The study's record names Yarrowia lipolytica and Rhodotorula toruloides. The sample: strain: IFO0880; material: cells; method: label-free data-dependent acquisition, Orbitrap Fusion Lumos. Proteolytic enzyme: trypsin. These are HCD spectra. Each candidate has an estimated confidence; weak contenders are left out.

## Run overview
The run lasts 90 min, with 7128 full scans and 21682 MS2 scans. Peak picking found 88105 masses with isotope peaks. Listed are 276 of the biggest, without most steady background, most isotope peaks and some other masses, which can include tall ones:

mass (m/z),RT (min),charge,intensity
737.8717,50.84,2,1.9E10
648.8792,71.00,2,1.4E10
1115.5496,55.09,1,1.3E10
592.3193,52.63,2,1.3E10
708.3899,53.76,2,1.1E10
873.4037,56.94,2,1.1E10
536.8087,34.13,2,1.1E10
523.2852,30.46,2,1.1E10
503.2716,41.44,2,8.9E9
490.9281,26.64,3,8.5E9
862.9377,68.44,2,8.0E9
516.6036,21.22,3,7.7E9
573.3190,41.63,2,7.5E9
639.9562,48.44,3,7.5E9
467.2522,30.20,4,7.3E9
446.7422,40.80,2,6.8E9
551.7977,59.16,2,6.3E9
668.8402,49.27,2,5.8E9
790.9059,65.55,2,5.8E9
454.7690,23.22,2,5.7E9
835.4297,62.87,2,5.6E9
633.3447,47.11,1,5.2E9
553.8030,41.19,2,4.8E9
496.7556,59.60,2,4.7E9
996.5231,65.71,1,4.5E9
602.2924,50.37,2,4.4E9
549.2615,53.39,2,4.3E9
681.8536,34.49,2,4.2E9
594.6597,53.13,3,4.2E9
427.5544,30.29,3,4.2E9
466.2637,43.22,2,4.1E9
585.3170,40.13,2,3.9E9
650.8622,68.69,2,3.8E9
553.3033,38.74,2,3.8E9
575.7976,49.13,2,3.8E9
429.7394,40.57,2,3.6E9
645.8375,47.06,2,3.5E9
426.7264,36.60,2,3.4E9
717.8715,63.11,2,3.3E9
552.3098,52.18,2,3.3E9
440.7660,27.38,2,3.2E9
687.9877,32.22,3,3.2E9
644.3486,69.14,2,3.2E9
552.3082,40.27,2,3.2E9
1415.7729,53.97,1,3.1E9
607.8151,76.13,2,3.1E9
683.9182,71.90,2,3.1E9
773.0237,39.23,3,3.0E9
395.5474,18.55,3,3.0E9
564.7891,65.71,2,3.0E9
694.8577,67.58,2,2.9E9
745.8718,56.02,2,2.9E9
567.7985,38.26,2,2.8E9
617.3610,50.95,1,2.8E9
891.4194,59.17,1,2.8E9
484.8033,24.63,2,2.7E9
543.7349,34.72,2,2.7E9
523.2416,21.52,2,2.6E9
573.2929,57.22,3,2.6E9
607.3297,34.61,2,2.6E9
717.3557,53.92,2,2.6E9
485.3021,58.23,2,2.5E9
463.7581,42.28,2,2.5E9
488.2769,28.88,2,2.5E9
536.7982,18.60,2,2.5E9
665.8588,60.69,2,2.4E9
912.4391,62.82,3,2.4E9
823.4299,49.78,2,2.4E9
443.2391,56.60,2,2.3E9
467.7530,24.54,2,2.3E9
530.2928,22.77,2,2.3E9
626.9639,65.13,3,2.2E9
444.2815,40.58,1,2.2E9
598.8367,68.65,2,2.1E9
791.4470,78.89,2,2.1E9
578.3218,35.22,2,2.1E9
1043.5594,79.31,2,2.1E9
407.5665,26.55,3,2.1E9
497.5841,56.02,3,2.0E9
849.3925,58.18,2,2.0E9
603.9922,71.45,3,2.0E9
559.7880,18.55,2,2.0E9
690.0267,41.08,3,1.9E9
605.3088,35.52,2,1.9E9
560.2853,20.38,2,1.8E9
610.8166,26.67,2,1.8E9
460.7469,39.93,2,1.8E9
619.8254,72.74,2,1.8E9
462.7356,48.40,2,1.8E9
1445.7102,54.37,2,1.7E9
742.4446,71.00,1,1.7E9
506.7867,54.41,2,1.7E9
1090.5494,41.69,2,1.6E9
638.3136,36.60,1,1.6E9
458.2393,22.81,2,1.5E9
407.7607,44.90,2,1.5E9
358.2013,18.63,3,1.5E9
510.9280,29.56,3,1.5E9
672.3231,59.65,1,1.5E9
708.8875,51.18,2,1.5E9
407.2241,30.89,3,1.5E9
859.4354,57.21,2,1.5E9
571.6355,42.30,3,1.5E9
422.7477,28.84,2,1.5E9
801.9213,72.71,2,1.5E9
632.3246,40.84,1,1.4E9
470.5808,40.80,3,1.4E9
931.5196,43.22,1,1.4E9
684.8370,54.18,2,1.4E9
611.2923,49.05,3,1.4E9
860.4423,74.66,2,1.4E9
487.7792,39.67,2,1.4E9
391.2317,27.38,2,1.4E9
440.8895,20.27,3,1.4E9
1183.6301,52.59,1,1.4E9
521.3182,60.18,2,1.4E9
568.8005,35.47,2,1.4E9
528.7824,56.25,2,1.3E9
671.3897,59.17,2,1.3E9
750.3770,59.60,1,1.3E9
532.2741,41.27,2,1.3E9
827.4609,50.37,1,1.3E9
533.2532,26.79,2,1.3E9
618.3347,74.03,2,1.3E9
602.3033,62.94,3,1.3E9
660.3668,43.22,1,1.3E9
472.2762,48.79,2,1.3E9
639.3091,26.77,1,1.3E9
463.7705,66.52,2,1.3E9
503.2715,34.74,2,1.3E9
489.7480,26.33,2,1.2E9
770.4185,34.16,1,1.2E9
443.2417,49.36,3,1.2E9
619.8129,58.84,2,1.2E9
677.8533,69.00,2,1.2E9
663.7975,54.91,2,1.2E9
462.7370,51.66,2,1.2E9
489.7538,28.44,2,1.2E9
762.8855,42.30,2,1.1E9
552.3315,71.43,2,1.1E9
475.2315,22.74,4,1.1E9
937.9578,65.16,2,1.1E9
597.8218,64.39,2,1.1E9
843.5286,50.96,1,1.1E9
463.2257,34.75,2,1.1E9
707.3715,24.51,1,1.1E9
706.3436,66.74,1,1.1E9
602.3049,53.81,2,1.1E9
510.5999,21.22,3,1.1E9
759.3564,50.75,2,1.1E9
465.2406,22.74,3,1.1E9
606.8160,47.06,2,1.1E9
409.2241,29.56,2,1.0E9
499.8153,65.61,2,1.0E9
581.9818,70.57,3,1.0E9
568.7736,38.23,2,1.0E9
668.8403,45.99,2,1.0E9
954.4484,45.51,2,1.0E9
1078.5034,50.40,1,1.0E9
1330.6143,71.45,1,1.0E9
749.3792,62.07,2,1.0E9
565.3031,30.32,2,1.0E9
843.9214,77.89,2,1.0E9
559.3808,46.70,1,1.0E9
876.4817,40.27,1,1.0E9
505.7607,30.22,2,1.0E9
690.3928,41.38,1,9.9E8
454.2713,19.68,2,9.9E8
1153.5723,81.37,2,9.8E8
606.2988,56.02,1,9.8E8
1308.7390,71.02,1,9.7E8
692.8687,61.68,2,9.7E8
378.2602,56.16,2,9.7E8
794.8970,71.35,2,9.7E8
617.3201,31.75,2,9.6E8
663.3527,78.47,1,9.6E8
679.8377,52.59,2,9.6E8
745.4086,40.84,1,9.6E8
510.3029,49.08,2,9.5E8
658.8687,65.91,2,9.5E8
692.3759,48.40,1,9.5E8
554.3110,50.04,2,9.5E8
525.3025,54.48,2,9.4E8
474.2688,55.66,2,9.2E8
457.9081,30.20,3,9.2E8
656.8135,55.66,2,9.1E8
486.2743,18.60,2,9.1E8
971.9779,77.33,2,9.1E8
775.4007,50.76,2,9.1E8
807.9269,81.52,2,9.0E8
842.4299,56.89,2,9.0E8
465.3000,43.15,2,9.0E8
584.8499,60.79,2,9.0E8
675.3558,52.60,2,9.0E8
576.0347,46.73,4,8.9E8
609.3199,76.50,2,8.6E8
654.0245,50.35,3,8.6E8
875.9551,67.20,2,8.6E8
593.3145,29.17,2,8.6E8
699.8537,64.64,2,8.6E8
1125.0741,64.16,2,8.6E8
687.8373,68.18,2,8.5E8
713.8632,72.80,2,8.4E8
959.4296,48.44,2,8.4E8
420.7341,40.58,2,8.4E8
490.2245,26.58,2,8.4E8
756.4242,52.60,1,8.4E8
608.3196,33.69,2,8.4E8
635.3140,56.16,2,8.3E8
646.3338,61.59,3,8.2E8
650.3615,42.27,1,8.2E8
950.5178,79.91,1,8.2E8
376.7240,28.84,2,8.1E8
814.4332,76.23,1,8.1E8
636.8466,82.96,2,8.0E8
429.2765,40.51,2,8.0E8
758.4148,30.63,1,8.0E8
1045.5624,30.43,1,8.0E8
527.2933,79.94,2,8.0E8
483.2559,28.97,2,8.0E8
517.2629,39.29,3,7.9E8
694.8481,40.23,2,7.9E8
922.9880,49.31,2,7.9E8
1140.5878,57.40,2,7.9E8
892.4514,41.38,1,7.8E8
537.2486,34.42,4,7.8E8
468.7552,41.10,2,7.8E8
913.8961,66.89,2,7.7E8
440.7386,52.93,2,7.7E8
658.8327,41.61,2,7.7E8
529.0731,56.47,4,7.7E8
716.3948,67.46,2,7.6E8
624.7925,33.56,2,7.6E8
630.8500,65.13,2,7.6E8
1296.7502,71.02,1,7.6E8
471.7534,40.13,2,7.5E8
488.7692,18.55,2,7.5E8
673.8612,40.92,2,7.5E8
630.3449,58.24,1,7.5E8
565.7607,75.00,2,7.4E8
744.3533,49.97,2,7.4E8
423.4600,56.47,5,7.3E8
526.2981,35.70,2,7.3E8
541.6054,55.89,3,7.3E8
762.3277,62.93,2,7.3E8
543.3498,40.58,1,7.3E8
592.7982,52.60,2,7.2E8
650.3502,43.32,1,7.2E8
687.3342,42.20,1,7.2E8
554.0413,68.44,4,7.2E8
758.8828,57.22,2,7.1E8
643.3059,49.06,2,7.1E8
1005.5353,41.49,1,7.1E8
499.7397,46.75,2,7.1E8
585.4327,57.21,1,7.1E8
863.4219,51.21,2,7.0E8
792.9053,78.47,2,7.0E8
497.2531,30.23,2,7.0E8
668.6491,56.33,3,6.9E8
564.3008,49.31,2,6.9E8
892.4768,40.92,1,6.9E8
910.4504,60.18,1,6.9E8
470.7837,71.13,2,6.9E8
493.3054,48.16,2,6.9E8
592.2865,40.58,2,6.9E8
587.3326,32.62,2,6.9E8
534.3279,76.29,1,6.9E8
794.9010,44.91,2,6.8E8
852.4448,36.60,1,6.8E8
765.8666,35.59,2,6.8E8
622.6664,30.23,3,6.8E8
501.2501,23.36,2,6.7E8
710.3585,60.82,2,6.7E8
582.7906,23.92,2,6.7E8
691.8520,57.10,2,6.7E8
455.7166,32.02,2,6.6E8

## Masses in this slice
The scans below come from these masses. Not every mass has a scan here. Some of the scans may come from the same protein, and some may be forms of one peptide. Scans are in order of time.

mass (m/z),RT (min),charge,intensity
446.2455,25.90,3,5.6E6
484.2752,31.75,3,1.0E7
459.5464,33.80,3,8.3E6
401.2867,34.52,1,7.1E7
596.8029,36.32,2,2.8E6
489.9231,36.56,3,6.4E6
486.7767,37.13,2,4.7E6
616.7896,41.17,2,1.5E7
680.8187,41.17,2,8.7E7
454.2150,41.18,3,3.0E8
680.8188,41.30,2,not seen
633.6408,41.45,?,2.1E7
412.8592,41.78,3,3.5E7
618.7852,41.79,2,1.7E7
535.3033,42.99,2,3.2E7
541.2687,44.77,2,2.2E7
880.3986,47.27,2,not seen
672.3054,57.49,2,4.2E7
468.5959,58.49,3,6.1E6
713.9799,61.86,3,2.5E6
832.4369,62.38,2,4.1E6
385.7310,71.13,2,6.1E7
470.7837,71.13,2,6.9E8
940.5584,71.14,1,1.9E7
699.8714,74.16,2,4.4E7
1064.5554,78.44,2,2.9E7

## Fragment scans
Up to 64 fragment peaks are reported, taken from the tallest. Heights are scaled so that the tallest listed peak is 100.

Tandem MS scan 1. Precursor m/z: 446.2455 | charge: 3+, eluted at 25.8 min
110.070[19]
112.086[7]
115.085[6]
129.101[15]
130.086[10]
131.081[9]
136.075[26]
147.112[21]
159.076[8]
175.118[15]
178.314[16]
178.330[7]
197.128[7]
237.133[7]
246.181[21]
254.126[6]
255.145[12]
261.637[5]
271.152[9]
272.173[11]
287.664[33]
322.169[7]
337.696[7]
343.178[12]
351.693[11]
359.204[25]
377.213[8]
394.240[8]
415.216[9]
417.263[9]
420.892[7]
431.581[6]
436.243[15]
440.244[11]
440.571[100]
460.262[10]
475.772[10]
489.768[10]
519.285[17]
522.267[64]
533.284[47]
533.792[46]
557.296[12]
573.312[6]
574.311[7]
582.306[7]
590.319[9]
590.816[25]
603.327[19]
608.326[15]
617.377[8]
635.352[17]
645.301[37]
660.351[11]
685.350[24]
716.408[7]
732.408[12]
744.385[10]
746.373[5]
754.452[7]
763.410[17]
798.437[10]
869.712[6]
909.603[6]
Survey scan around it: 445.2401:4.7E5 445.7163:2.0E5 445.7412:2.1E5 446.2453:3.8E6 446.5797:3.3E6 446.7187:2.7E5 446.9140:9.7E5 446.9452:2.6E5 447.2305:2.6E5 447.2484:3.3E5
What each peak is: 175.118 is y1; 272.173 is y2; 359.204 is y3; 522.267 is y4; 261.637 is y4²⁺; 635.352 is y5; 763.410 is y6; 460.262 is y7²⁺; 533.792 is y8²⁺; 271.152 is b2; 287.664 is b4²⁺; 351.693 is b5²⁺; 489.768 is b7²⁺; 533.284 is b8²⁺; 255.145 is y2-NH3; 603.327 is y9-NH3²⁺; 254.126 is b2-NH3; 557.296 is b4-NH3; 685.350 is b5-NH3; 343.178 is b5-NH3²⁺; 798.437 is b6-NH3; 440.244 is precursor-H2O³⁺; 440.571 is precursor-NH3³⁺; 112.086 is R-NH3 immonium; 136.075 is Y immonium
Sequences that fit:
1. NRFRQIYSPR (99%)
Source protein: FGENESH: predicted gene_3.244 protein (FGENESH: predicted gene_3.244, A0A0K3CBC3)

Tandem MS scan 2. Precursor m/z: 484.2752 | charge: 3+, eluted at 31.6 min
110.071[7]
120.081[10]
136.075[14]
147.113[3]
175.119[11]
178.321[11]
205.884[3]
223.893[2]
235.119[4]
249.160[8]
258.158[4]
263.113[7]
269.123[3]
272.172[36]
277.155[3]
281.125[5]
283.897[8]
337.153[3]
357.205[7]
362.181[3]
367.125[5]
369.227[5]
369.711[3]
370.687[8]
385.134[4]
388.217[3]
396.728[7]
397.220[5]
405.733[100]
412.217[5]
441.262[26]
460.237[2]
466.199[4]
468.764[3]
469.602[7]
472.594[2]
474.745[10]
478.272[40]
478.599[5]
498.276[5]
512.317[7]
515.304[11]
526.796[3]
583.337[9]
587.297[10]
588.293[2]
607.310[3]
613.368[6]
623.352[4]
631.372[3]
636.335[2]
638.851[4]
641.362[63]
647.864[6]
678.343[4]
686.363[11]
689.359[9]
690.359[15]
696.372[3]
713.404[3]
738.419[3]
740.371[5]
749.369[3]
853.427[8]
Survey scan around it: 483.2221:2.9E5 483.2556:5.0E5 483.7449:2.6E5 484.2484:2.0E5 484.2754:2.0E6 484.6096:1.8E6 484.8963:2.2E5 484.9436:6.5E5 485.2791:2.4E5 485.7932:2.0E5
What each peak is: 175.119 is y1; 515.304 is y4; 258.158 is y4²⁺; 713.404 is y6; 357.205 is y6²⁺; 405.733 is y7²⁺; 526.796 is y9²⁺; 583.337 is y10²⁺; 441.262 is y11³⁺; 512.317 is b4; 641.362 is b5; 738.419 is b6; 369.711 is b6²⁺; 468.764 is b8²⁺; 638.851 is b11²⁺; 498.276 is y4-NH3; 696.372 is y6-NH3; 396.728 is y7-H2O²⁺; 397.220 is y7-NH3²⁺; 269.123 is b2-NH3; 623.352 is b5-H2O; 613.368 is a5; 478.272 is precursor-H2O³⁺; 478.599 is precursor-NH3³⁺
Sequences that fit:
1. ERLLEPPTPSRR (99%)
Source protein: Uncharacterized protein (FGENESH: predicted gene_5.73, A0A0K3CDJ5)

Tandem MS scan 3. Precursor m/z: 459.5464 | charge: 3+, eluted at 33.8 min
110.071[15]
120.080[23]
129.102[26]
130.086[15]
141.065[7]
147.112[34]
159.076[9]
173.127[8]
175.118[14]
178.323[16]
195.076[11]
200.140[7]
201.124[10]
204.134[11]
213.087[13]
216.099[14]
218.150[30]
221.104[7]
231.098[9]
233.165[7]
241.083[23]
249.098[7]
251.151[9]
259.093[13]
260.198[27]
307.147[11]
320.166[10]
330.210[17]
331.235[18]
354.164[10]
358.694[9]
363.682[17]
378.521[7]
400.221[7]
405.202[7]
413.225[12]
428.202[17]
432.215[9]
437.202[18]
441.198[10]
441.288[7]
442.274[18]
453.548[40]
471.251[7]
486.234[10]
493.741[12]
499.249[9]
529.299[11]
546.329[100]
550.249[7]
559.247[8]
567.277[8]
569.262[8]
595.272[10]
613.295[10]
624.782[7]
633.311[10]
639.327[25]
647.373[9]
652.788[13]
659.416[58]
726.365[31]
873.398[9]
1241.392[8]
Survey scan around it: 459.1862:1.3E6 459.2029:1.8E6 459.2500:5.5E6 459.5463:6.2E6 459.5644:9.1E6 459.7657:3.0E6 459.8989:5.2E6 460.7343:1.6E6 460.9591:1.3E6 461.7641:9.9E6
What each peak is: 175.118 is y1; 413.225 is y3; 639.327 is y5; 320.166 is y5²⁺; 726.365 is y6; 363.682 is y6²⁺; 873.398 is y7; 437.202 is y7²⁺; 493.741 is y8²⁺; 567.277 is y9²⁺; 378.521 is y9³⁺; 624.782 is y10²⁺; 405.202 is y7-CH4SO²⁺; 428.202 is y7-H2O²⁺; 486.234 is b4-H2O; 216.099 is a2; 453.548 is precursor-H2O³⁺; 110.071 is H immonium; 120.080 is F immonium
Sequences that fit:
1. QDFLM(ox)SPEHTR (99%)
Source protein: FGENESH: predicted gene_3.244 protein (FGENESH: predicted gene_3.244, A0A0K3CBC3)

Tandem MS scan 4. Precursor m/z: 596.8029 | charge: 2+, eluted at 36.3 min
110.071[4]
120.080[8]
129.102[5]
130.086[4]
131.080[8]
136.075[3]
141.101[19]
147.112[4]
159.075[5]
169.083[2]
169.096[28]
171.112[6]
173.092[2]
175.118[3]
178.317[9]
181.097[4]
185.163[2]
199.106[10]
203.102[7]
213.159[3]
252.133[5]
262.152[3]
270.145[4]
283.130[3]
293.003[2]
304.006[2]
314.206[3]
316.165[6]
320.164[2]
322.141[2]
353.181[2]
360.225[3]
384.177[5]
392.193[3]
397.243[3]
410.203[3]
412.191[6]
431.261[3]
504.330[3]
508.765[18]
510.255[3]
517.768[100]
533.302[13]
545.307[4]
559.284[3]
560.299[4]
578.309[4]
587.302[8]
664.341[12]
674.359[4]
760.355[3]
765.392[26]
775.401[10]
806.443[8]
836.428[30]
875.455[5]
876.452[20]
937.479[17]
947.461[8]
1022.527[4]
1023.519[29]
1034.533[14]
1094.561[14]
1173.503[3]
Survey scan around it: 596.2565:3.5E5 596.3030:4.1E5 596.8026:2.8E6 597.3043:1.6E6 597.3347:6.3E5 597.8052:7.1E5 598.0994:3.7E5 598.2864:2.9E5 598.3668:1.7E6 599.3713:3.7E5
What each peak is: 175.118 is y1; 262.152 is y2; 533.302 is y5; 664.341 is y6; 765.392 is y7; 836.428 is y8; 937.479 is y9; 1034.533 is y10; 517.768 is y10²⁺; 159.075 is b2; 508.765 is y10-H2O²⁺; 410.203 is b5-H2O; 131.080 is a2; 141.101 is internal-AP-CO; 169.096 is internal-AP; 171.112 is internal-PT-CO; 173.092 is internal-TA; 181.097 is internal-PT-H2O; 199.106 is internal-PT; 252.133 is internal-APT-H2O; 270.145 is internal-APT
Sequences that fit:
1. SAPTATMGTLSR (99%)
Source protein: FGENESH: predicted gene_10.100 protein (FGENESH: predicted gene_10.100, A0A0K3CL37)

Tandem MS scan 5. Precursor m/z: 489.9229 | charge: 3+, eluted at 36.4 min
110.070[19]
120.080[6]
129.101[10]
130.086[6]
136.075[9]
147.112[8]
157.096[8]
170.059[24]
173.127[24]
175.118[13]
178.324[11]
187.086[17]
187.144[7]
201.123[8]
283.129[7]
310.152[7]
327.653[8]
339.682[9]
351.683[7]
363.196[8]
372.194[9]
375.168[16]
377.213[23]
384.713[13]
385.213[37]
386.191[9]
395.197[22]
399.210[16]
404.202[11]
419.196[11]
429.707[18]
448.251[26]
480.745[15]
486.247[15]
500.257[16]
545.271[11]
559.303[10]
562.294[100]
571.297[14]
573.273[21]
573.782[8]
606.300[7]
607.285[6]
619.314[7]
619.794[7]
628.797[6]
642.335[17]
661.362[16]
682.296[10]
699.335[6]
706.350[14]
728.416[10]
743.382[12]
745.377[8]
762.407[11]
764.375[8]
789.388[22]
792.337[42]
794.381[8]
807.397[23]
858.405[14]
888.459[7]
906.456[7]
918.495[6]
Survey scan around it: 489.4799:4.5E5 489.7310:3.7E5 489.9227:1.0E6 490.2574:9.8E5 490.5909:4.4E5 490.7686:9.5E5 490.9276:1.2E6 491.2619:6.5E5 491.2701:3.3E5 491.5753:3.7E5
What each peak is: 175.118 is y1; 377.213 is y3; 448.251 is y4; 562.294 is y5; 661.362 is y6; 762.407 is y7; 918.495 is y9; 642.335 is y12²⁺; 607.285 is b6; 706.350 is b7; 807.397 is b8; 404.202 is b8²⁺; 906.456 is b9; 545.271 is y5-NH3; 745.377 is y7-NH3; 789.388 is b8-H2O; 395.197 is b8-H2O²⁺; 888.459 is b9-H2O; 157.096 is a2; 173.127 is internal-VT-CO; 201.123 is internal-VT; 619.314 is internal-PN(deam)HLGV; 110.070 is H immonium
Sequences that fit:
1. SPN(deam)HLGVTVNATTR (95%)
Source protein: Proteophosphoglycan ppg4 (FGENESH: predicted gene_15.32, A0A0K3CR01)

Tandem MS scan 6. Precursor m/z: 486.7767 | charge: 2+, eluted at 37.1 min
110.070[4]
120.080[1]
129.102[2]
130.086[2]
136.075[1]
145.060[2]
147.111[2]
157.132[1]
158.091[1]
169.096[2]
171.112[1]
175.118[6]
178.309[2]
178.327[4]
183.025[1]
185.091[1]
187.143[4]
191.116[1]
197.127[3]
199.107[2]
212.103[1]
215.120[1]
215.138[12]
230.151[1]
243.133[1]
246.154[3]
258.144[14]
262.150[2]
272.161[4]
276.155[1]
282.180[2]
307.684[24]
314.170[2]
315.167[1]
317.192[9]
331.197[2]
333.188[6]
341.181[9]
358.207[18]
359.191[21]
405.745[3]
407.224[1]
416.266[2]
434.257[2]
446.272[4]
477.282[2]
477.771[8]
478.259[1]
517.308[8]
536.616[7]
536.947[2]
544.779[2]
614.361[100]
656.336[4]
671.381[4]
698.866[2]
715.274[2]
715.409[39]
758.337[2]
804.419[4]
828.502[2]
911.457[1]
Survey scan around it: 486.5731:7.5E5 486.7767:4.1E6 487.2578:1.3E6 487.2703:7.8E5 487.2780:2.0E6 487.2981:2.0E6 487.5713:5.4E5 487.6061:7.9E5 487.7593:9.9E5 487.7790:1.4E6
What each peak is: 175.118 is y1; 262.150 is y2; 333.188 is y3; 446.272 is y4; 517.308 is y5; 614.361 is y6; 307.684 is y6²⁺; 715.409 is y7; 358.207 is y7²⁺; 145.060 is b2; 258.144 is b3; 359.191 is b4; 158.091 is y1-NH3; 405.745 is y8-H2O²⁺; 434.257 is y9-H2O²⁺; 341.181 is b4-H2O; 230.151 is a3; 331.197 is a4; 477.771 is precursor-H2O²⁺; 478.259 is precursor-NH3²⁺; 169.096 is internal-PA; 171.112 is internal-GI; 187.143 is internal-IT-CO; 197.127 is internal-IT-H2O; 199.107 is internal-TP; 215.138 is internal-IT; 272.161 is internal-GIT; 282.180 is internal-PAI
Sequences that fit:
1. SGITPAIASR (99%)
Source protein: Nonribosomal peptide synthetase 4 (FGENESH: predicted gene_4.84, A0A0K3CCY9)

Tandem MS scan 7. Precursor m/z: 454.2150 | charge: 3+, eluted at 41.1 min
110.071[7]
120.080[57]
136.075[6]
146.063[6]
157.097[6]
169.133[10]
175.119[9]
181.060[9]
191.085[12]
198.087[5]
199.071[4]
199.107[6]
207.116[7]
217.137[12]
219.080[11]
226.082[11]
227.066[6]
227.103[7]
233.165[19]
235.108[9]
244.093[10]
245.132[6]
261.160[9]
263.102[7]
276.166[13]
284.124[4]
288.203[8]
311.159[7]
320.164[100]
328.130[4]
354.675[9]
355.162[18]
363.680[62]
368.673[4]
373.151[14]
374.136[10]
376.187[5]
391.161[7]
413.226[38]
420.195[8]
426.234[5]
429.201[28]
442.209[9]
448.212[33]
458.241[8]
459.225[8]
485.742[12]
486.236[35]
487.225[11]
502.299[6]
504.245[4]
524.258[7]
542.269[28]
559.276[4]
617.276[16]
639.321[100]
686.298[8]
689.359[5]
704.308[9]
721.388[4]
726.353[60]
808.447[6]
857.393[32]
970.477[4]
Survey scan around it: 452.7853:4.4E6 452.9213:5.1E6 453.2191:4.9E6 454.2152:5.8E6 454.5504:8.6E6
Compared with scan 3, this peptide measures about 15.99 Da lighter. Recurring here: that scan's y1, y3, y5, y5²⁺, y6 and y6²⁺. Moved by the same mass, divided by the ion's charge: that scan's y7 to 857.393, y7²⁺ to 429.201, y8²⁺ to 485.742, y9²⁺ to 559.276.
What each peak is: 175.119 is y1; 276.166 is y2; 413.226 is y3; 207.116 is y3²⁺; 542.269 is y4; 639.321 is y5; 320.164 is y5²⁺; 726.353 is y6; 363.680 is y6²⁺; 857.393 is y7; 429.201 is y7²⁺; 970.477 is y8; 485.742 is y8²⁺; 559.276 is y9²⁺; 244.093 is b2; 391.161 is b3; 504.245 is b4; 524.258 is y4-H2O; 311.159 is y5-H2O²⁺; 354.675 is y6-H2O²⁺; 420.195 is y7-H2O²⁺; 226.082 is b2-H2O; 227.066 is b2-NH3; 373.151 is b3-H2O; 374.136 is b3-NH3; 486.236 is b4-H2O; 617.276 is b5-H2O; 704.308 is b6-H2O; 448.212 is precursor-H2O³⁺; 191.085 is internal-MS-CO; 199.107 is internal-PE-CO; 217.137 is internal-LM-CO; 219.080 is internal-MS; 227.103 is internal-PE; 233.165 is internal-FL-CO; 235.108 is internal-DF-CO; 245.132 is internal-LM; 261.160 is internal-FL; 263.102 is internal-DF; 376.187 is internal-DFL; 110.071 is H immonium; 120.080 is F immonium
Sequences that fit:
1. QDFLMSPEHTR (99%)
Source protein: FGENESH: predicted gene_3.244 protein (FGENESH: predicted gene_3.244, A0A0K3CBC3)

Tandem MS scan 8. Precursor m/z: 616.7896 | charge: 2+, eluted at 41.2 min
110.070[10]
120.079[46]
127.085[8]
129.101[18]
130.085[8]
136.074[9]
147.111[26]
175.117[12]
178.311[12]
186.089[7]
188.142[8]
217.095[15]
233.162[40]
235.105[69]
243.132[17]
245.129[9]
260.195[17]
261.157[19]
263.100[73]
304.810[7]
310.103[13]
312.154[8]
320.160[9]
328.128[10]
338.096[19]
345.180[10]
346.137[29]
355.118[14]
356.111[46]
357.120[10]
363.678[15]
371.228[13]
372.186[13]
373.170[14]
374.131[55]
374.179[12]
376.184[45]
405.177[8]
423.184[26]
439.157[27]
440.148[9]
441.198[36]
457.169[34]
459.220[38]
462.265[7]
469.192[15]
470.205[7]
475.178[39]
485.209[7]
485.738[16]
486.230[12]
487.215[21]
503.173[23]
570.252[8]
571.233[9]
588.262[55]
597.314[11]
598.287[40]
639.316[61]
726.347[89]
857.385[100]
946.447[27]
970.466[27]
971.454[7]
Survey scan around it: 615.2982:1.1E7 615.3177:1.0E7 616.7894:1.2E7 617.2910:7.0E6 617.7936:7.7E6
Compared with scan 7, the neutral mass is about 128.06 Da lighter. The two peak together, so the shorter may have broken off the longer in the ion source. Recurring here: scan 7's y1, y5, y5²⁺, y6, y6²⁺, y7, y8 and y8²⁺. Moved by the same mass: that scan's b3 to 263.100 (b2 here), b4 to 376.184 (b3 here).
What each peak is: 175.117 is y1; 639.316 is y5; 320.160 is y5²⁺; 726.347 is y6; 363.678 is y6²⁺; 857.385 is y7; 970.466 is y8; 485.738 is y8²⁺; 263.100 is b2; 376.184 is b3; 470.205 is b8-H2O²⁺; 235.105 is a2; 110.070 is H immonium; 120.079 is F immonium
Sequences that fit:
1. DFLMSPEHTR (99%)
Source protein: FGENESH: predicted gene_3.244 protein (FGENESH: predicted gene_3.244, A0A0K3CBC3)

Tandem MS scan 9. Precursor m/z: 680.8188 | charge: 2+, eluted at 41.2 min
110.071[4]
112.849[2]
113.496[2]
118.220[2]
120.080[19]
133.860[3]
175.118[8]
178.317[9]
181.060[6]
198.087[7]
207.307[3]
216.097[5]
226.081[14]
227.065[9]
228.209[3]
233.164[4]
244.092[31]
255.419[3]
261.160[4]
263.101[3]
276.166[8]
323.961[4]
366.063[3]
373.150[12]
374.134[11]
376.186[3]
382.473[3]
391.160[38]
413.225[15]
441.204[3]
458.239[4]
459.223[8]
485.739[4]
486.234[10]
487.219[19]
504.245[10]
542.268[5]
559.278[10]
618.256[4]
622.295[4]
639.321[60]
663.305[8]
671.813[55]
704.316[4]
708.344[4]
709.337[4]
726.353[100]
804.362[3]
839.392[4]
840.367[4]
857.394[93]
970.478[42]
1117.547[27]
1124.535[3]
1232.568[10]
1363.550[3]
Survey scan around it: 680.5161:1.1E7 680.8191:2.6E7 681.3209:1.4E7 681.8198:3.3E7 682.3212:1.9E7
Same neutral mass as scan 7, in a different charge state and at about the same time. Recurring here: scan 7's y3, y4, y5, y6, y7, y8, y8²⁺ and y9²⁺.
What each peak is: 175.118 is y1; 276.166 is y2; 413.225 is y3; 542.268 is y4; 639.321 is y5; 726.353 is y6; 857.394 is y7; 970.478 is y8; 485.739 is y8²⁺; 1117.547 is y9; 559.278 is y9²⁺; 1232.568 is y10; 244.092 is b2; 391.160 is b3; 504.245 is b4; 622.295 is y5-NH3; 708.344 is y6-H2O; 840.367 is y7-NH3; 226.081 is b2-H2O; 227.065 is b2-NH3; 373.150 is b3-H2O; 374.134 is b3-NH3; 486.234 is b4-H2O; 487.219 is b4-NH3; 618.256 is b5-NH3; 216.097 is a2; 671.813 is precursor-H2O²⁺; 233.164 is internal-FL-CO; 261.160 is internal-FL; 263.101 is internal-DF; 376.186 is internal-DFL; 110.071 is H immonium; 120.080 is F immonium
Sequences that fit:
1. QDFLMSPEHTR (99%)
Source protein: FGENESH: predicted gene_3.244 protein (FGENESH: predicted gene_3.244, A0A0K3CBC3)

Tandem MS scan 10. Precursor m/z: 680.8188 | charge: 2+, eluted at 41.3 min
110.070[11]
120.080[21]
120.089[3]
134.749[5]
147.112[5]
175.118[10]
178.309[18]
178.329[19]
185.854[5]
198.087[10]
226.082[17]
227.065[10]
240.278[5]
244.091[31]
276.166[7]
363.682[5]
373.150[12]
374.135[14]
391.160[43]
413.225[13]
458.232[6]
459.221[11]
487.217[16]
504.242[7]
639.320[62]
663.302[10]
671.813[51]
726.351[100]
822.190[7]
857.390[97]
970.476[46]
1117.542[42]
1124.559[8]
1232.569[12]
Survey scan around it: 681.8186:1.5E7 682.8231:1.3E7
The same precursor as scan 9 and at about the same time. The peaks in common include scan 9's y2, y3, y5, y6, y7, y8, y9 and y10.
What each peak is: 175.118 is y1; 276.166 is y2; 413.225 is y3; 639.320 is y5; 726.351 is y6; 363.682 is y6²⁺; 857.390 is y7; 970.476 is y8; 1117.542 is y9; 1232.569 is y10; 244.091 is b2; 391.160 is b3; 504.242 is b4; 226.082 is b2-H2O; 227.065 is b2-NH3; 373.150 is b3-H2O; 374.135 is b3-NH3; 487.217 is b4-NH3; 671.813 is precursor-H2O²⁺; 110.070 is H immonium; 120.080 is F immonium
Sequences that fit:
1. QDFLMSPEHTR (99%)
Source protein: FGENESH: predicted gene_3.244 protein (FGENESH: predicted gene_3.244, A0A0K3CBC3)

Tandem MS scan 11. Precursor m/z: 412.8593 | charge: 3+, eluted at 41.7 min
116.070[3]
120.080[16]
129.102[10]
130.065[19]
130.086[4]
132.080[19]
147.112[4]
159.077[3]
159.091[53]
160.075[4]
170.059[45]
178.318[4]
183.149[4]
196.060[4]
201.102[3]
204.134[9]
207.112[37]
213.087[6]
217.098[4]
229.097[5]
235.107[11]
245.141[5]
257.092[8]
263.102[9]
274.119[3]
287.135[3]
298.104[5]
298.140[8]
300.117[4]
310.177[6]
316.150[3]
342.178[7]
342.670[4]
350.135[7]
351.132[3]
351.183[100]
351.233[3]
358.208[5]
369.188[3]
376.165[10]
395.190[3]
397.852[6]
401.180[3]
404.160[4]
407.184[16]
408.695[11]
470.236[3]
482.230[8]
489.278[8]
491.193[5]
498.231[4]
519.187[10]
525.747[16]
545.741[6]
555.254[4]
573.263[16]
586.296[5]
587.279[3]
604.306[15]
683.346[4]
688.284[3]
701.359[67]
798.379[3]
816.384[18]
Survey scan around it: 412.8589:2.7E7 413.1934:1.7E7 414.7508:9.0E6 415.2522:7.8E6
What each peak is: 147.112 is y1; 204.134 is y2; 489.278 is y4; 245.141 is y4²⁺; 604.306 is y5; 701.359 is y6; 351.183 is y6²⁺; 816.384 is y7; 408.695 is y7²⁺; 482.230 is y8²⁺; 525.747 is y9²⁺; 274.119 is b2; 129.102 is y1-H2O; 130.086 is y1-NH3; 316.150 is y3-NH3; 586.296 is y5-H2O; 587.279 is y5-NH3; 683.346 is y6-H2O; 342.178 is y6-H2O²⁺; 342.670 is y6-NH3²⁺; 798.379 is y7-H2O; 407.184 is precursor-NH3³⁺; 207.112 is internal-SF-CO; 213.087 is internal-DP; 217.098 is internal-SF-H2O; 235.107 is internal-SF; 263.102 is internal-FD; 350.135 is internal-SFD; 369.188 is internal-PDR; 401.180 is internal-DRE; 498.231 is internal-PDRE; 555.254 is internal-PDREG; 120.080 is F immonium; 159.091 is W immonium
Sequences that fit:
1. WSFDPDREGK (99%)
Source protein: Uncharacterized protein (FGENESH: predicted gene_10.252, A0A0K3CIR1)

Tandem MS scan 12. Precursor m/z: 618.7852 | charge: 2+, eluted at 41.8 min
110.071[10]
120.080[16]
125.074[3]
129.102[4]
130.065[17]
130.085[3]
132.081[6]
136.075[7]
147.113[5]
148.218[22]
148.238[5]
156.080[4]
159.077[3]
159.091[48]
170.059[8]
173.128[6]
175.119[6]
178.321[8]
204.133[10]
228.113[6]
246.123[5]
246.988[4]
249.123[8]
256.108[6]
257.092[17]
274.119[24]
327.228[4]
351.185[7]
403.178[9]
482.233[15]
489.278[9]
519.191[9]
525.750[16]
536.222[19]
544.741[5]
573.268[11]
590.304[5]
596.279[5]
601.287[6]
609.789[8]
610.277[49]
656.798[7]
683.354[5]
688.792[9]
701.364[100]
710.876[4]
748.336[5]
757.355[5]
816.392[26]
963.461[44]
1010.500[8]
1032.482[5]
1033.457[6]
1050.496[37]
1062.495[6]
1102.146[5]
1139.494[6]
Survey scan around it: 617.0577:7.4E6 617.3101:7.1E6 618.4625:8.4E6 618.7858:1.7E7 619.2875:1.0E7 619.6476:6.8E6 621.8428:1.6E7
The same neutral mass as scan 11, in a different charge state and at about the same time. The peaks in common include scan 11's y1, y2, y4, y6, y6²⁺, y7, y8²⁺ and y9²⁺.
What each peak is: 147.113 is y1; 204.133 is y2; 489.278 is y4; 701.364 is y6; 351.185 is y6²⁺; 816.392 is y7; 963.461 is y8; 482.233 is y8²⁺; 1050.496 is y9; 525.750 is y9²⁺; 274.119 is b2; 536.222 is b4; 1033.457 is b8; 129.102 is y1-H2O; 130.085 is y1-NH3; 683.354 is y6-H2O; 1032.482 is y9-H2O; 256.108 is b2-H2O; 403.178 is b3-H2O; 246.123 is a2; 609.789 is precursor-H2O²⁺; 610.277 is precursor-NH3²⁺; 120.080 is F immonium; 159.091 is W immonium
Sequences that fit:
1. WSFDPDREGK (99%)
Source protein: Uncharacterized protein (FGENESH: predicted gene_10.252, A0A0K3CIR1)

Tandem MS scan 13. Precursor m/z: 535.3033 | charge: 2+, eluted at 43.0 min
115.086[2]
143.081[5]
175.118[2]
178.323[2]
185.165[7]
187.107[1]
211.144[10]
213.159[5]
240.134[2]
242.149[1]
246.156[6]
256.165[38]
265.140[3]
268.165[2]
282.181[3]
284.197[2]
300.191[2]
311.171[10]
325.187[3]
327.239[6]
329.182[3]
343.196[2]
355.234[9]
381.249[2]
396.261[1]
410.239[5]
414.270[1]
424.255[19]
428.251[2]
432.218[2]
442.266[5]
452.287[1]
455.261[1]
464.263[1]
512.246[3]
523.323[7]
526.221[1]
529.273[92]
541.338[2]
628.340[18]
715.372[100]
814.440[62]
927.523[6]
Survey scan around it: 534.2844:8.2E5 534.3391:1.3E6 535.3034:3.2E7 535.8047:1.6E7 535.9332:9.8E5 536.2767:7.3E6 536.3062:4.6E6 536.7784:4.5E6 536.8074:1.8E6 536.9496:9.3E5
What each peak is: 175.118 is y1; 246.156 is y2; 432.218 is y4; 529.273 is y5; 265.140 is y5²⁺; 628.340 is y6; 715.372 is y7; 814.440 is y8; 927.523 is y9; 464.263 is y9²⁺; 143.081 is b2; 256.165 is b3; 355.234 is b4; 442.266 is b5; 541.338 is b6; 512.246 is y5-NH3; 455.261 is y9-H2O²⁺; 424.255 is b5-H2O; 523.323 is b6-H2O; 115.086 is a2; 327.239 is a4; 414.270 is a5; 185.165 is internal-IV-CO; 187.107 is internal-VS; 213.159 is internal-IV; 282.181 is internal-IVS-H2O; 284.197 is internal-AIV; 300.191 is internal-IVS
Sequences that fit:
1. AAIVSVPGEAR (99%)
Source protein: PrpF protein (FGENESH: predicted gene_16.120, A0A0K3CQF9)

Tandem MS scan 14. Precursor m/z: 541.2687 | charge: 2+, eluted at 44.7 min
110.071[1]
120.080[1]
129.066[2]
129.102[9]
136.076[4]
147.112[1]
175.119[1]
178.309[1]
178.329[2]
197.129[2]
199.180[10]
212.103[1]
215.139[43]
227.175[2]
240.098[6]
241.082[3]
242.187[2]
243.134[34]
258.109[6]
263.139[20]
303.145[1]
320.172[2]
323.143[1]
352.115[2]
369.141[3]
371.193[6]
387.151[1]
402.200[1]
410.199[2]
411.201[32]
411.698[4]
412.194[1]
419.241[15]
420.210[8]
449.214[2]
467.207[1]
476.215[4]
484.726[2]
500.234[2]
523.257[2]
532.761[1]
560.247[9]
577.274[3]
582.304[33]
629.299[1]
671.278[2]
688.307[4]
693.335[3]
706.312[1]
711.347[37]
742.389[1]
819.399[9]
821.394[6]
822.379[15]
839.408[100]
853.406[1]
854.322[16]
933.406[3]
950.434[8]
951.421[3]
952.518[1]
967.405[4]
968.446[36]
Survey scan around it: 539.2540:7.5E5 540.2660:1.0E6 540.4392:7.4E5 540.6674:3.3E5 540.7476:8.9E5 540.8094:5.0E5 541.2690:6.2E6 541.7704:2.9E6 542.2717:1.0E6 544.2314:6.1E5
What each peak is: 263.139 is y2; 419.241 is y3; 582.304 is y4; 711.347 is y5; 839.408 is y6; 420.210 is y6²⁺; 968.446 is y7; 484.726 is y7²⁺; 243.134 is b2; 371.193 is b3; 500.234 is b4; 819.399 is b6; 410.199 is b6²⁺; 693.335 is y5-H2O; 821.394 is y6-H2O; 822.379 is y6-NH3; 411.201 is y6-H2O²⁺; 411.698 is y6-NH3²⁺; 950.434 is y7-H2O; 951.421 is y7-NH3; 476.215 is y7-NH3²⁺; 215.139 is a2; 532.761 is precursor-NH3²⁺; 240.098 is internal-EQ-H2O; 258.109 is internal-EQ; 320.172 is internal-YR; 369.141 is internal-EQE-H2O; 387.151 is internal-EQE; 449.214 is internal-EYR; 577.274 is internal-QEYR; 120.080 is F immonium; 136.076 is Y immonium
Sequences that fit:
1. IEQEYRPF (99%)
Source protein: Nonribosomal peptide synthetase 4 (FGENESH: predicted gene_4.84, A0A0K3CCY9)

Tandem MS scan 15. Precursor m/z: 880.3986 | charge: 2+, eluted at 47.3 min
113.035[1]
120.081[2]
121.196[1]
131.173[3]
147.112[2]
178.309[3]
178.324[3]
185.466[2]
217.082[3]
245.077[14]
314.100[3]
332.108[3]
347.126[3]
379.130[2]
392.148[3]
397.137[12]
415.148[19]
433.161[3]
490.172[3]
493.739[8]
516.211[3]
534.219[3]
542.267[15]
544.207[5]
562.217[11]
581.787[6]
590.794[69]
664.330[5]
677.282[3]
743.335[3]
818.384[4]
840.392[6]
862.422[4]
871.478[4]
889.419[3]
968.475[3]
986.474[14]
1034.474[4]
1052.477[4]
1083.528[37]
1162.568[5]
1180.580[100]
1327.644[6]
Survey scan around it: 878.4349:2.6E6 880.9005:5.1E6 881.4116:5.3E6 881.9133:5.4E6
What each peak is: 147.112 is y1; 818.384 is y8; 889.419 is y9; 986.474 is y10; 493.739 is y10²⁺; 1083.528 is y11; 542.267 is y11²⁺; 1180.580 is y12; 590.794 is y12²⁺; 1327.644 is y13; 664.330 is y13²⁺; 245.077 is b2; 332.108 is b3; 433.161 is b4; 677.282 is b6; 968.475 is y10-H2O; 1162.568 is y12-H2O; 581.787 is y12-H2O²⁺; 314.100 is b3-H2O; 415.148 is b4-H2O; 562.217 is b5-H2O; 1052.477 is b11-H2O; 217.082 is a2; 120.081 is F immonium
Sequences that fit:
1. DESTFPPPAGASFDGHK (99%)
Source protein: FGENESH: predicted gene_3.244 protein (FGENESH: predicted gene_3.244, A0A0K3CBC3)

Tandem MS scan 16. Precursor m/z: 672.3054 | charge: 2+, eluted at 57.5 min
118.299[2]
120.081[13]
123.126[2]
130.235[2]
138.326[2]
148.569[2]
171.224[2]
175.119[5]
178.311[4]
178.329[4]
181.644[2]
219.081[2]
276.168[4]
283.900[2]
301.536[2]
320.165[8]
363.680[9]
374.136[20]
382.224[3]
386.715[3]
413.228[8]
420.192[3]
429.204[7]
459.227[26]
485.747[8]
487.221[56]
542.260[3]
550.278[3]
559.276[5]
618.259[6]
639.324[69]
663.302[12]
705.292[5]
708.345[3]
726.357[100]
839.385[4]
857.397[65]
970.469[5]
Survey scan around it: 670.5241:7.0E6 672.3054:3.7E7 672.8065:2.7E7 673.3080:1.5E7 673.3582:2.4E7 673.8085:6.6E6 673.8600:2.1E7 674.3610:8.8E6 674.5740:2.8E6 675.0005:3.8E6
Against scan 9, the neutral mass is about 17.03 Da lighter. The peaks in common include scan 9's y2, y3, y5, y6, y7, y8, y8²⁺ and y9²⁺. Moved by the same mass: that scan's b3 to 374.136, b4 to 487.221.
What each peak is: 175.119 is y1; 276.168 is y2; 413.228 is y3; 639.324 is y5; 320.165 is y5²⁺; 726.357 is y6; 363.680 is y6²⁺; 857.397 is y7; 429.204 is y7²⁺; 970.469 is y8; 485.747 is y8²⁺; 559.276 is y9²⁺; 374.136 is b3; 487.221 is b4; 618.259 is b5; 705.292 is b6; 708.345 is y6-H2O; 839.385 is y7-H2O; 420.192 is y7-H2O²⁺; 550.278 is y9-H2O²⁺; 459.227 is a4; 663.302 is precursor-H2O²⁺; 219.081 is internal-MS; 120.081 is F immonium
Sequences that fit:
1. (pyro)-QDFLMSPEHTR (99%)
Source protein: FGENESH: predicted gene_3.244 protein (FGENESH: predicted gene_3.244, A0A0K3CBC3)

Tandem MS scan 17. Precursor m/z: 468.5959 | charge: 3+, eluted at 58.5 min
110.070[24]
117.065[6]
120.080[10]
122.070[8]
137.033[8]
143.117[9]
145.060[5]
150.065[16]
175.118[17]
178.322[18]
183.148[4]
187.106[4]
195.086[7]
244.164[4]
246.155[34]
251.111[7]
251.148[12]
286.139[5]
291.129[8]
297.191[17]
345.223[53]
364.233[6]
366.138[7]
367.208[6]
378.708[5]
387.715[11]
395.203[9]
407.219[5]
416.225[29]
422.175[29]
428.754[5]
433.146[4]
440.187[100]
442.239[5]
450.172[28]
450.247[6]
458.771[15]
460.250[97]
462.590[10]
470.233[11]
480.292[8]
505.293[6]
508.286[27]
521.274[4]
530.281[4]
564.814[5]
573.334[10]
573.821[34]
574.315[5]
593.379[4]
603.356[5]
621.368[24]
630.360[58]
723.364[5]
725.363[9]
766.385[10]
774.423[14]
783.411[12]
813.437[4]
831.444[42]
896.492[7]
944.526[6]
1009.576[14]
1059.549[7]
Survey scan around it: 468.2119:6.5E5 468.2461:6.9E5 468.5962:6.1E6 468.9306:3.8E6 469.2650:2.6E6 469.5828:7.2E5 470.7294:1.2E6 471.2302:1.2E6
What each peak is: 175.118 is y1; 246.155 is y2; 345.223 is y3; 460.250 is y4; 573.334 is y5; 630.360 is y6; 783.411 is y7; 896.492 is y8; 1009.576 is y9; 505.293 is y9²⁺; 573.821 is y10²⁺; 145.060 is b2; 395.203 is b4; 508.286 is b5; 621.368 is b6; 774.423 is b7; 387.715 is b7²⁺; 831.444 is b8; 416.225 is b8²⁺; 944.526 is b9; 1059.549 is b10; 530.281 is b10²⁺; 442.239 is y4-H2O; 766.385 is y7-NH3; 564.814 is y10-H2O²⁺; 603.356 is b6-H2O; 378.708 is b7-H2O²⁺; 813.437 is b8-H2O; 407.219 is b8-H2O²⁺; 521.274 is b10-H2O²⁺; 117.065 is a2; 367.208 is a4; 480.292 is a5; 593.379 is a6; 462.590 is precursor-H2O³⁺; 251.148 is internal-LH; 286.139 is internal-GLD; 364.233 is internal-LHL; 110.070 is H immonium
Sequences that fit:
1. GSLHLIH(ox)GLDVAR (90%)
Source protein: Uncharacterized protein (FGENESH: predicted gene_10.252, A0A0K3CIR1)

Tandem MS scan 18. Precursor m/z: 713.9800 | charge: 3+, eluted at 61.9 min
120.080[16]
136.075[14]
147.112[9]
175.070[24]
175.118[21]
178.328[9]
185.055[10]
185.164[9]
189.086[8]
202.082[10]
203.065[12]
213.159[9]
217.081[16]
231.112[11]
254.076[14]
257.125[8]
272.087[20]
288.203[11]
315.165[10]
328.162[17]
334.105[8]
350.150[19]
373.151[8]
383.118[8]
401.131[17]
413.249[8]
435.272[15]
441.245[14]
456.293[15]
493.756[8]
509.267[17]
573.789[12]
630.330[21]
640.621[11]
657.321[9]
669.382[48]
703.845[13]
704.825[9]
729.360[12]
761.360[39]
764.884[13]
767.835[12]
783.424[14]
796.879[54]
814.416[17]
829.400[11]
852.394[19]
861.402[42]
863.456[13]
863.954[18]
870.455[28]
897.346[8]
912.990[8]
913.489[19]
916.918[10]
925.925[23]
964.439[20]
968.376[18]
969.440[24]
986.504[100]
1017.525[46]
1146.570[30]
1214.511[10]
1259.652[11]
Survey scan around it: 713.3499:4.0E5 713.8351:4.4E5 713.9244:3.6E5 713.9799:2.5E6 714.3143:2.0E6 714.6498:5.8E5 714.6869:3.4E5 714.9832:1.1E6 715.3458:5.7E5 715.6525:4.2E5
What each peak is: 175.118 is y1; 288.203 is y2; 435.272 is y3; 669.382 is y5; 783.424 is y6; 870.455 is y7; 1017.525 is y8; 509.267 is y8²⁺; 1146.570 is y9; 573.789 is y9²⁺; 1259.652 is y10; 630.330 is y10²⁺; 703.845 is y11²⁺; 761.360 is y12²⁺; 796.879 is y13²⁺; 861.402 is y14²⁺; 925.925 is y15²⁺; 969.440 is y16²⁺; 203.065 is b2; 729.360 is y12-CH4SO²⁺; 764.884 is y13-CH4SO²⁺; 829.400 is y14-CH4SO²⁺; 852.394 is y14-H2O²⁺; 916.918 is y15-H2O²⁺; 185.055 is b2-H2O; 272.087 is b3-H2O; 401.131 is b4-H2O; 175.070 is a2; 189.086 is internal-SE-CO; 202.082 is internal-SN; 217.081 is internal-SE; 334.105 is internal-ADM(ox); 120.080 is F immonium
Sequences that fit:
1. DSSEEADM(ox)LEFSNPHFIR (99%)
Source protein: FGENESH: predicted gene_10.100 protein (FGENESH: predicted gene_10.100, A0A0K3CL37)

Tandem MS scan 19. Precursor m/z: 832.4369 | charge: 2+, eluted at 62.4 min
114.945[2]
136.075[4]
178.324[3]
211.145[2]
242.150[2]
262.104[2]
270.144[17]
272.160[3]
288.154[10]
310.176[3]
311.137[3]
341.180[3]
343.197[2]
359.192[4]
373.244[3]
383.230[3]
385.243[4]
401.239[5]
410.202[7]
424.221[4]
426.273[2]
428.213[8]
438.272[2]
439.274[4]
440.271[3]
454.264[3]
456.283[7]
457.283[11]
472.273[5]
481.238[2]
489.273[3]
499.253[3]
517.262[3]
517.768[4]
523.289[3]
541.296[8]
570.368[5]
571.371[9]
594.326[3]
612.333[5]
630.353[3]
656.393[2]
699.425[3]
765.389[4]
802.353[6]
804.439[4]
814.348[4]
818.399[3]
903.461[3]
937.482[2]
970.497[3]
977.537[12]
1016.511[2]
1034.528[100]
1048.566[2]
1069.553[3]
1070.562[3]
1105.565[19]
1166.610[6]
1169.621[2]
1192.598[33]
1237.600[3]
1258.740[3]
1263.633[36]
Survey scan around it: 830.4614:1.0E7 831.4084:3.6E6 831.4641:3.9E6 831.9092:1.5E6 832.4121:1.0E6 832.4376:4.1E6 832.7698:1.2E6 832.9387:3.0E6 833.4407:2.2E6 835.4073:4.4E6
Compared with scan 4, this peptide measures about 471.27 Da heavier. Recurring here: that scan's y7, y9, y10 and y10²⁺.
What each peak is: 765.389 is y7; 937.482 is y9; 1034.528 is y10; 517.768 is y10²⁺; 1105.565 is y11; 1192.598 is y12; 1263.633 is y13; 288.154 is b3; 401.239 is b4; 472.273 is b5; 410.202 is y8-NH3²⁺; 1016.511 is y10-H2O; 270.144 is b3-H2O; 383.230 is b4-H2O; 454.264 is b5-H2O; 541.296 is b6-H2O; 612.333 is b7-H2O; 373.244 is a4; 272.160 is internal-IAS; 341.180 is internal-APTA; 343.197 is internal-IASA; 359.192 is internal-GTLS; 385.243 is internal-SLIA
Sequences that fit:
1. SSLIASAPTATMGTLSR (90%)
Source protein: FGENESH: predicted gene_10.100 protein (FGENESH: predicted gene_10.100, A0A0K3CL37)

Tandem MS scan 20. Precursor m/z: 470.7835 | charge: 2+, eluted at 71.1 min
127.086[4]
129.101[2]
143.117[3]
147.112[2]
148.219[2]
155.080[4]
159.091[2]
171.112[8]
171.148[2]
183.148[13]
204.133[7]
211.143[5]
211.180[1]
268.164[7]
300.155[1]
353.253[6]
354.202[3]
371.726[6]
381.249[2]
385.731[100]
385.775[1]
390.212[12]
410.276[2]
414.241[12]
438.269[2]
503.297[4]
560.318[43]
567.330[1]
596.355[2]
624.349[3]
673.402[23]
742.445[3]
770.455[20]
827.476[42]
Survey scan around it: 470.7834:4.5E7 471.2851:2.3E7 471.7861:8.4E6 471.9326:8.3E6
What each peak is: 147.112 is y1; 204.133 is y2; 390.212 is y3; 503.297 is y4; 560.318 is y5; 673.402 is y6; 770.455 is y7; 385.731 is y7²⁺; 827.476 is y8; 414.241 is y8²⁺; 171.112 is b2; 268.164 is b3; 381.249 is b4; 438.269 is b5; 129.101 is y1-H2O; 143.117 is a2; 353.253 is a4; 410.276 is a5; 127.086 is internal-GP-CO; 155.080 is internal-GP; 183.148 is internal-PL-CO; 211.143 is internal-PL; 567.330 is internal-PLGLW; 624.349 is internal-PLGLWG; 159.091 is W immonium
Sequences that fit:
1. LGPLGLWGK (99%)
Source protein: FGENESH: predicted gene_3.244 protein (FGENESH: predicted gene_3.244, A0A0K3CBC3)

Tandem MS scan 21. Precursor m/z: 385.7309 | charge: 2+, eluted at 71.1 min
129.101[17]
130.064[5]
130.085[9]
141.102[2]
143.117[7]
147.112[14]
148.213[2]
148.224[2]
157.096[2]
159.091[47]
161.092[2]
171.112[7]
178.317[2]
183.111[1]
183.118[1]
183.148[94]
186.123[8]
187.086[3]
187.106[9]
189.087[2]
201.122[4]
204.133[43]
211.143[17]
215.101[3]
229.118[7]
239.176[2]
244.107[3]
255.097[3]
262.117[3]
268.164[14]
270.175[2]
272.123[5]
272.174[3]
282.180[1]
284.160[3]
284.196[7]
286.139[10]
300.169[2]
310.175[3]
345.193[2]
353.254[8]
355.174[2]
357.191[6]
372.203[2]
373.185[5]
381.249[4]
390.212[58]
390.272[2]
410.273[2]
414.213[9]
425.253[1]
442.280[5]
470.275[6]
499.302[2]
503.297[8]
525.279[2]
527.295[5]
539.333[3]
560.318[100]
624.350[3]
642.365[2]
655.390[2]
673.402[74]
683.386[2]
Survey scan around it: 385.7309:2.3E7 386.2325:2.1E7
Compared with scan 20, the neutral mass is about 170.11 Da lighter. The two peak together, so the shorter may have broken off the longer in the ion source. Recurring here: scan 20's y1, y2, y3, y4, y5 and y6. Shifted by that mass: scan 20's b4 to 211.143 (b2 here), b5 to 268.164 (b3 here).
What each peak is: 147.112 is y1; 204.133 is y2; 390.212 is y3; 503.297 is y4; 560.318 is y5; 673.402 is y6; 211.143 is b2; 268.164 is b3; 381.249 is b4; 624.350 is b6; 129.101 is y1-H2O; 130.085 is y1-NH3; 186.123 is y2-H2O; 187.106 is y2-NH3; 372.203 is y3-H2O; 373.185 is y3-NH3; 183.148 is a2; 353.254 is a4; 143.117 is internal-LG-CO; 171.112 is internal-LG; 244.107 is internal-WG; 272.174 is internal-LW-CO; 284.196 is internal-LGL; 300.169 is internal-LW; 357.191 is internal-GLW; 414.213 is internal-GLWG; 470.275 is internal-LGLW; 159.091 is W immonium
Sequences that fit:
1. PLGLWGK (99%)
Source protein: FGENESH: predicted gene_3.244 protein (FGENESH: predicted gene_3.244, A0A0K3CBC3)

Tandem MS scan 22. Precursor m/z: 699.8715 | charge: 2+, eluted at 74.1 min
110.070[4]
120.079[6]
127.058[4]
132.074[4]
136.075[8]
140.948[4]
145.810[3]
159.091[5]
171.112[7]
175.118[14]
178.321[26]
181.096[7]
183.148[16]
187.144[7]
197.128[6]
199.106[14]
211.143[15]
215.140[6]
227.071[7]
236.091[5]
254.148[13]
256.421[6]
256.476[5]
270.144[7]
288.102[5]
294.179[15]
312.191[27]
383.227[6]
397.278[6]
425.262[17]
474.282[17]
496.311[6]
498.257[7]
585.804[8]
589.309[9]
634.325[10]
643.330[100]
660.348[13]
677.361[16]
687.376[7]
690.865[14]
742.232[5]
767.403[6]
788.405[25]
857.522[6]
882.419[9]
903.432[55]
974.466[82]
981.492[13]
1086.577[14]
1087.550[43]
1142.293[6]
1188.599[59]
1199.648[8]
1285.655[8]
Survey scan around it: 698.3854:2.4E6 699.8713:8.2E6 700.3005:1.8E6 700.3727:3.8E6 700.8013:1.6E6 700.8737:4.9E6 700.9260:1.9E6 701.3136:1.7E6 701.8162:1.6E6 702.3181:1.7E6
What each peak is: 175.118 is y1; 474.282 is y3; 589.309 is y4; 660.348 is y5; 788.405 is y6; 903.432 is y7; 974.466 is y8; 1087.550 is y9; 1188.599 is y10; 1285.655 is y11; 643.330 is y11²⁺; 211.143 is b2; 312.191 is b3; 496.311 is b5; 585.804 is y10-H2O²⁺; 634.325 is y11-H2O²⁺; 294.179 is b3-H2O; 183.148 is a2; 690.865 is precursor-H2O²⁺; 171.112 is internal-PT-CO; 181.096 is internal-PT-H2O; 187.144 is internal-TL-CO; 197.128 is internal-TL-H2O; 199.106 is internal-PT; 215.140 is internal-TL; 383.227 is internal-PTLA; 498.257 is internal-PTLAD; 159.091 is W immonium
Sequences that fit:
1. LPTLADQADWLR (99%)
Source protein: Nonribosomal peptide synthetase 4 (FGENESH: predicted gene_4.84, A0A0K3CCY9)

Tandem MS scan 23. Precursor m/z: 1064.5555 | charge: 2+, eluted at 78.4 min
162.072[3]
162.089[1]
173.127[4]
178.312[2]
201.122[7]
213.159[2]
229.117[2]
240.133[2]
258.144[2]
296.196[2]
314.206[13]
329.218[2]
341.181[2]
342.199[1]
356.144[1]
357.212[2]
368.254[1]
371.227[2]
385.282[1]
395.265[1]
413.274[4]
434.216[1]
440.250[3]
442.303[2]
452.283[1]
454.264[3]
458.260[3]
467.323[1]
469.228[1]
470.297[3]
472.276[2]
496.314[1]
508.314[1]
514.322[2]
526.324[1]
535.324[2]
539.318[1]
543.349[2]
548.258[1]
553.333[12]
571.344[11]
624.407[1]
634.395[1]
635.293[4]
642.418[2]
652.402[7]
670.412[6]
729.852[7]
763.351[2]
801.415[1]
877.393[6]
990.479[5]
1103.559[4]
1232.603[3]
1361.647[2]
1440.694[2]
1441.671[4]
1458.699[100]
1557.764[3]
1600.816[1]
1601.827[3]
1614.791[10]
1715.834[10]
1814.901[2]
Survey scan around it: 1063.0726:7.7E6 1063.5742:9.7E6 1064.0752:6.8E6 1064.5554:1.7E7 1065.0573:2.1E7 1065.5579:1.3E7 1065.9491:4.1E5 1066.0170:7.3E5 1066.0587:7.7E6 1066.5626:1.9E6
What each peak is: 434.216 is y3; 548.258 is y4; 635.293 is y5; 763.351 is y6; 877.393 is y7; 990.479 is y8; 1103.559 is y9; 1232.603 is y10; 1361.647 is y11; 1458.699 is y12; 729.852 is y12²⁺; 1557.764 is y13; 1614.791 is y14; 1715.834 is y15; 1814.901 is y16; 201.122 is b2; 314.206 is b3; 413.274 is b4; 514.322 is b5; 571.344 is b6; 670.412 is b7; 1440.694 is y12-H2O; 1441.671 is y12-NH3; 296.196 is b3-H2O; 395.265 is b4-H2O; 496.314 is b5-H2O; 553.333 is b6-H2O; 652.402 is b7-H2O; 173.127 is a2; 385.282 is a4; 543.349 is a6; 642.418 is a7; 213.159 is internal-VL; 240.133 is internal-VTG-H2O; 258.144 is internal-VTG; 356.144 is internal-PEE; 357.212 is internal-VTGV; 371.227 is internal-LVTG; 469.228 is internal-PEEL
Sequences that fit:
1. TVLVTGVPEELLNQSNMQR (99%)
Source protein: FGENESH: predicted gene_3.244 protein (FGENESH: predicted gene_3.244, A0A0K3CBC3)

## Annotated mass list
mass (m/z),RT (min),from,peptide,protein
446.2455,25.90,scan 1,NRFRQIYSPR,FGENESH: predicted gene_3.244 protein (A0A0K3CBC3)
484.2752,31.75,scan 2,ERLLEPPTPSRR,Uncharacterized protein (A0A0K3CDJ5)
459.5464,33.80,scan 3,QDFLM(ox)SPEHTR,FGENESH: predicted gene_3.244 protein (A0A0K3CBC3)
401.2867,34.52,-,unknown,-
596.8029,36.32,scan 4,SAPTATMGTLSR,FGENESH: predicted gene_10.100 protein (A0A0K3CL37)
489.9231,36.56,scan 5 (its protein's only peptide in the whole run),SPN(deam)HLGVTVNATTR,Proteophosphoglycan ppg4 (A0A0K3CR01) (rests on one peptide)
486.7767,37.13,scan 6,SGITPAIASR,Nonribosomal peptide synthetase 4 (A0A0K3CCY9)
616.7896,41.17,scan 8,DFLMSPEHTR,FGENESH: predicted gene_3.244 protein (A0A0K3CBC3)
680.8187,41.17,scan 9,QDFLMSPEHTR,FGENESH: predicted gene_3.244 protein (A0A0K3CBC3)
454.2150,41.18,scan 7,QDFLMSPEHTR,FGENESH: predicted gene_3.244 protein (A0A0K3CBC3)
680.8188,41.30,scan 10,QDFLMSPEHTR,FGENESH: predicted gene_3.244 protein (A0A0K3CBC3)
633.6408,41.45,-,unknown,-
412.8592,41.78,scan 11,WSFDPDREGK,Uncharacterized protein (A0A0K3CIR1)
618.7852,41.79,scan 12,WSFDPDREGK,Uncharacterized protein (A0A0K3CIR1)
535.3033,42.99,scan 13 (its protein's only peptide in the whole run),AAIVSVPGEAR,PrpF protein (A0A0K3CQF9) (rests on one peptide)
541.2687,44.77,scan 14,IEQEYRPF,Nonribosomal peptide synthetase 4 (A0A0K3CCY9)
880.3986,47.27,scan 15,DESTFPPPAGASFDGHK,FGENESH: predicted gene_3.244 protein (A0A0K3CBC3)
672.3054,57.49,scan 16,(pyro)-QDFLMSPEHTR,FGENESH: predicted gene_3.244 protein (A0A0K3CBC3)
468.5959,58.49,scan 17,GSLHLIH(ox)GLDVAR,Uncharacterized protein (A0A0K3CIR1)
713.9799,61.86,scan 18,DSSEEADM(ox)LEFSNPHFIR,FGENESH: predicted gene_10.100 protein (A0A0K3CL37)
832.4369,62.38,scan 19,SSLIASAPTATMGTLSR,FGENESH: predicted gene_10.100 protein (A0A0K3CL37)
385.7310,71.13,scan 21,PLGLWGK,FGENESH: predicted gene_3.244 protein (A0A0K3CBC3)
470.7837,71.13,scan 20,LGPLGLWGK,FGENESH: predicted gene_3.244 protein (A0A0K3CBC3)
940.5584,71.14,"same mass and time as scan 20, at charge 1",LGPLGLWGK,FGENESH: predicted gene_3.244 protein (A0A0K3CBC3)
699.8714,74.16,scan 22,LPTLADQADWLR,Nonribosomal peptide synthetase 4 (A0A0K3CCY9)
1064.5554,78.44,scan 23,TVLVTGVPEELLNQSNMQR,FGENESH: predicted gene_3.244 protein (A0A0K3CBC3)

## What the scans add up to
- Scans 1, 3, 7, 8, 9, 10, 15, 16, 20, 21 and 23: 7 peptides of FGENESH: predicted gene_3.244 protein (FGENESH: predicted gene_3.244, A0A0K3CBC3). These scans cover residues 61-70, 196-206, 212-230, 316-324 and 783-799 of its 891 residues.
- Scans 4, 18 and 19: 3 peptides of FGENESH: predicted gene_10.100 protein (FGENESH: predicted gene_10.100, A0A0K3CL37). These scans cover residues 130-147 and 339-355 of its 730 residues.
- Scans 6, 14 and 22: 3 peptides of Nonribosomal peptide synthetase 4 (FGENESH: predicted gene_4.84, A0A0K3CCY9). These scans cover residues 940-947, 1212-1221 and 1503-1514 of its 1518 residues.
- Scans 11, 12 and 17: 2 peptides of Uncharacterized protein (FGENESH: predicted gene_10.252, A0A0K3CIR1). These scans cover residues 78-87 and 222-234 of its 345 residues.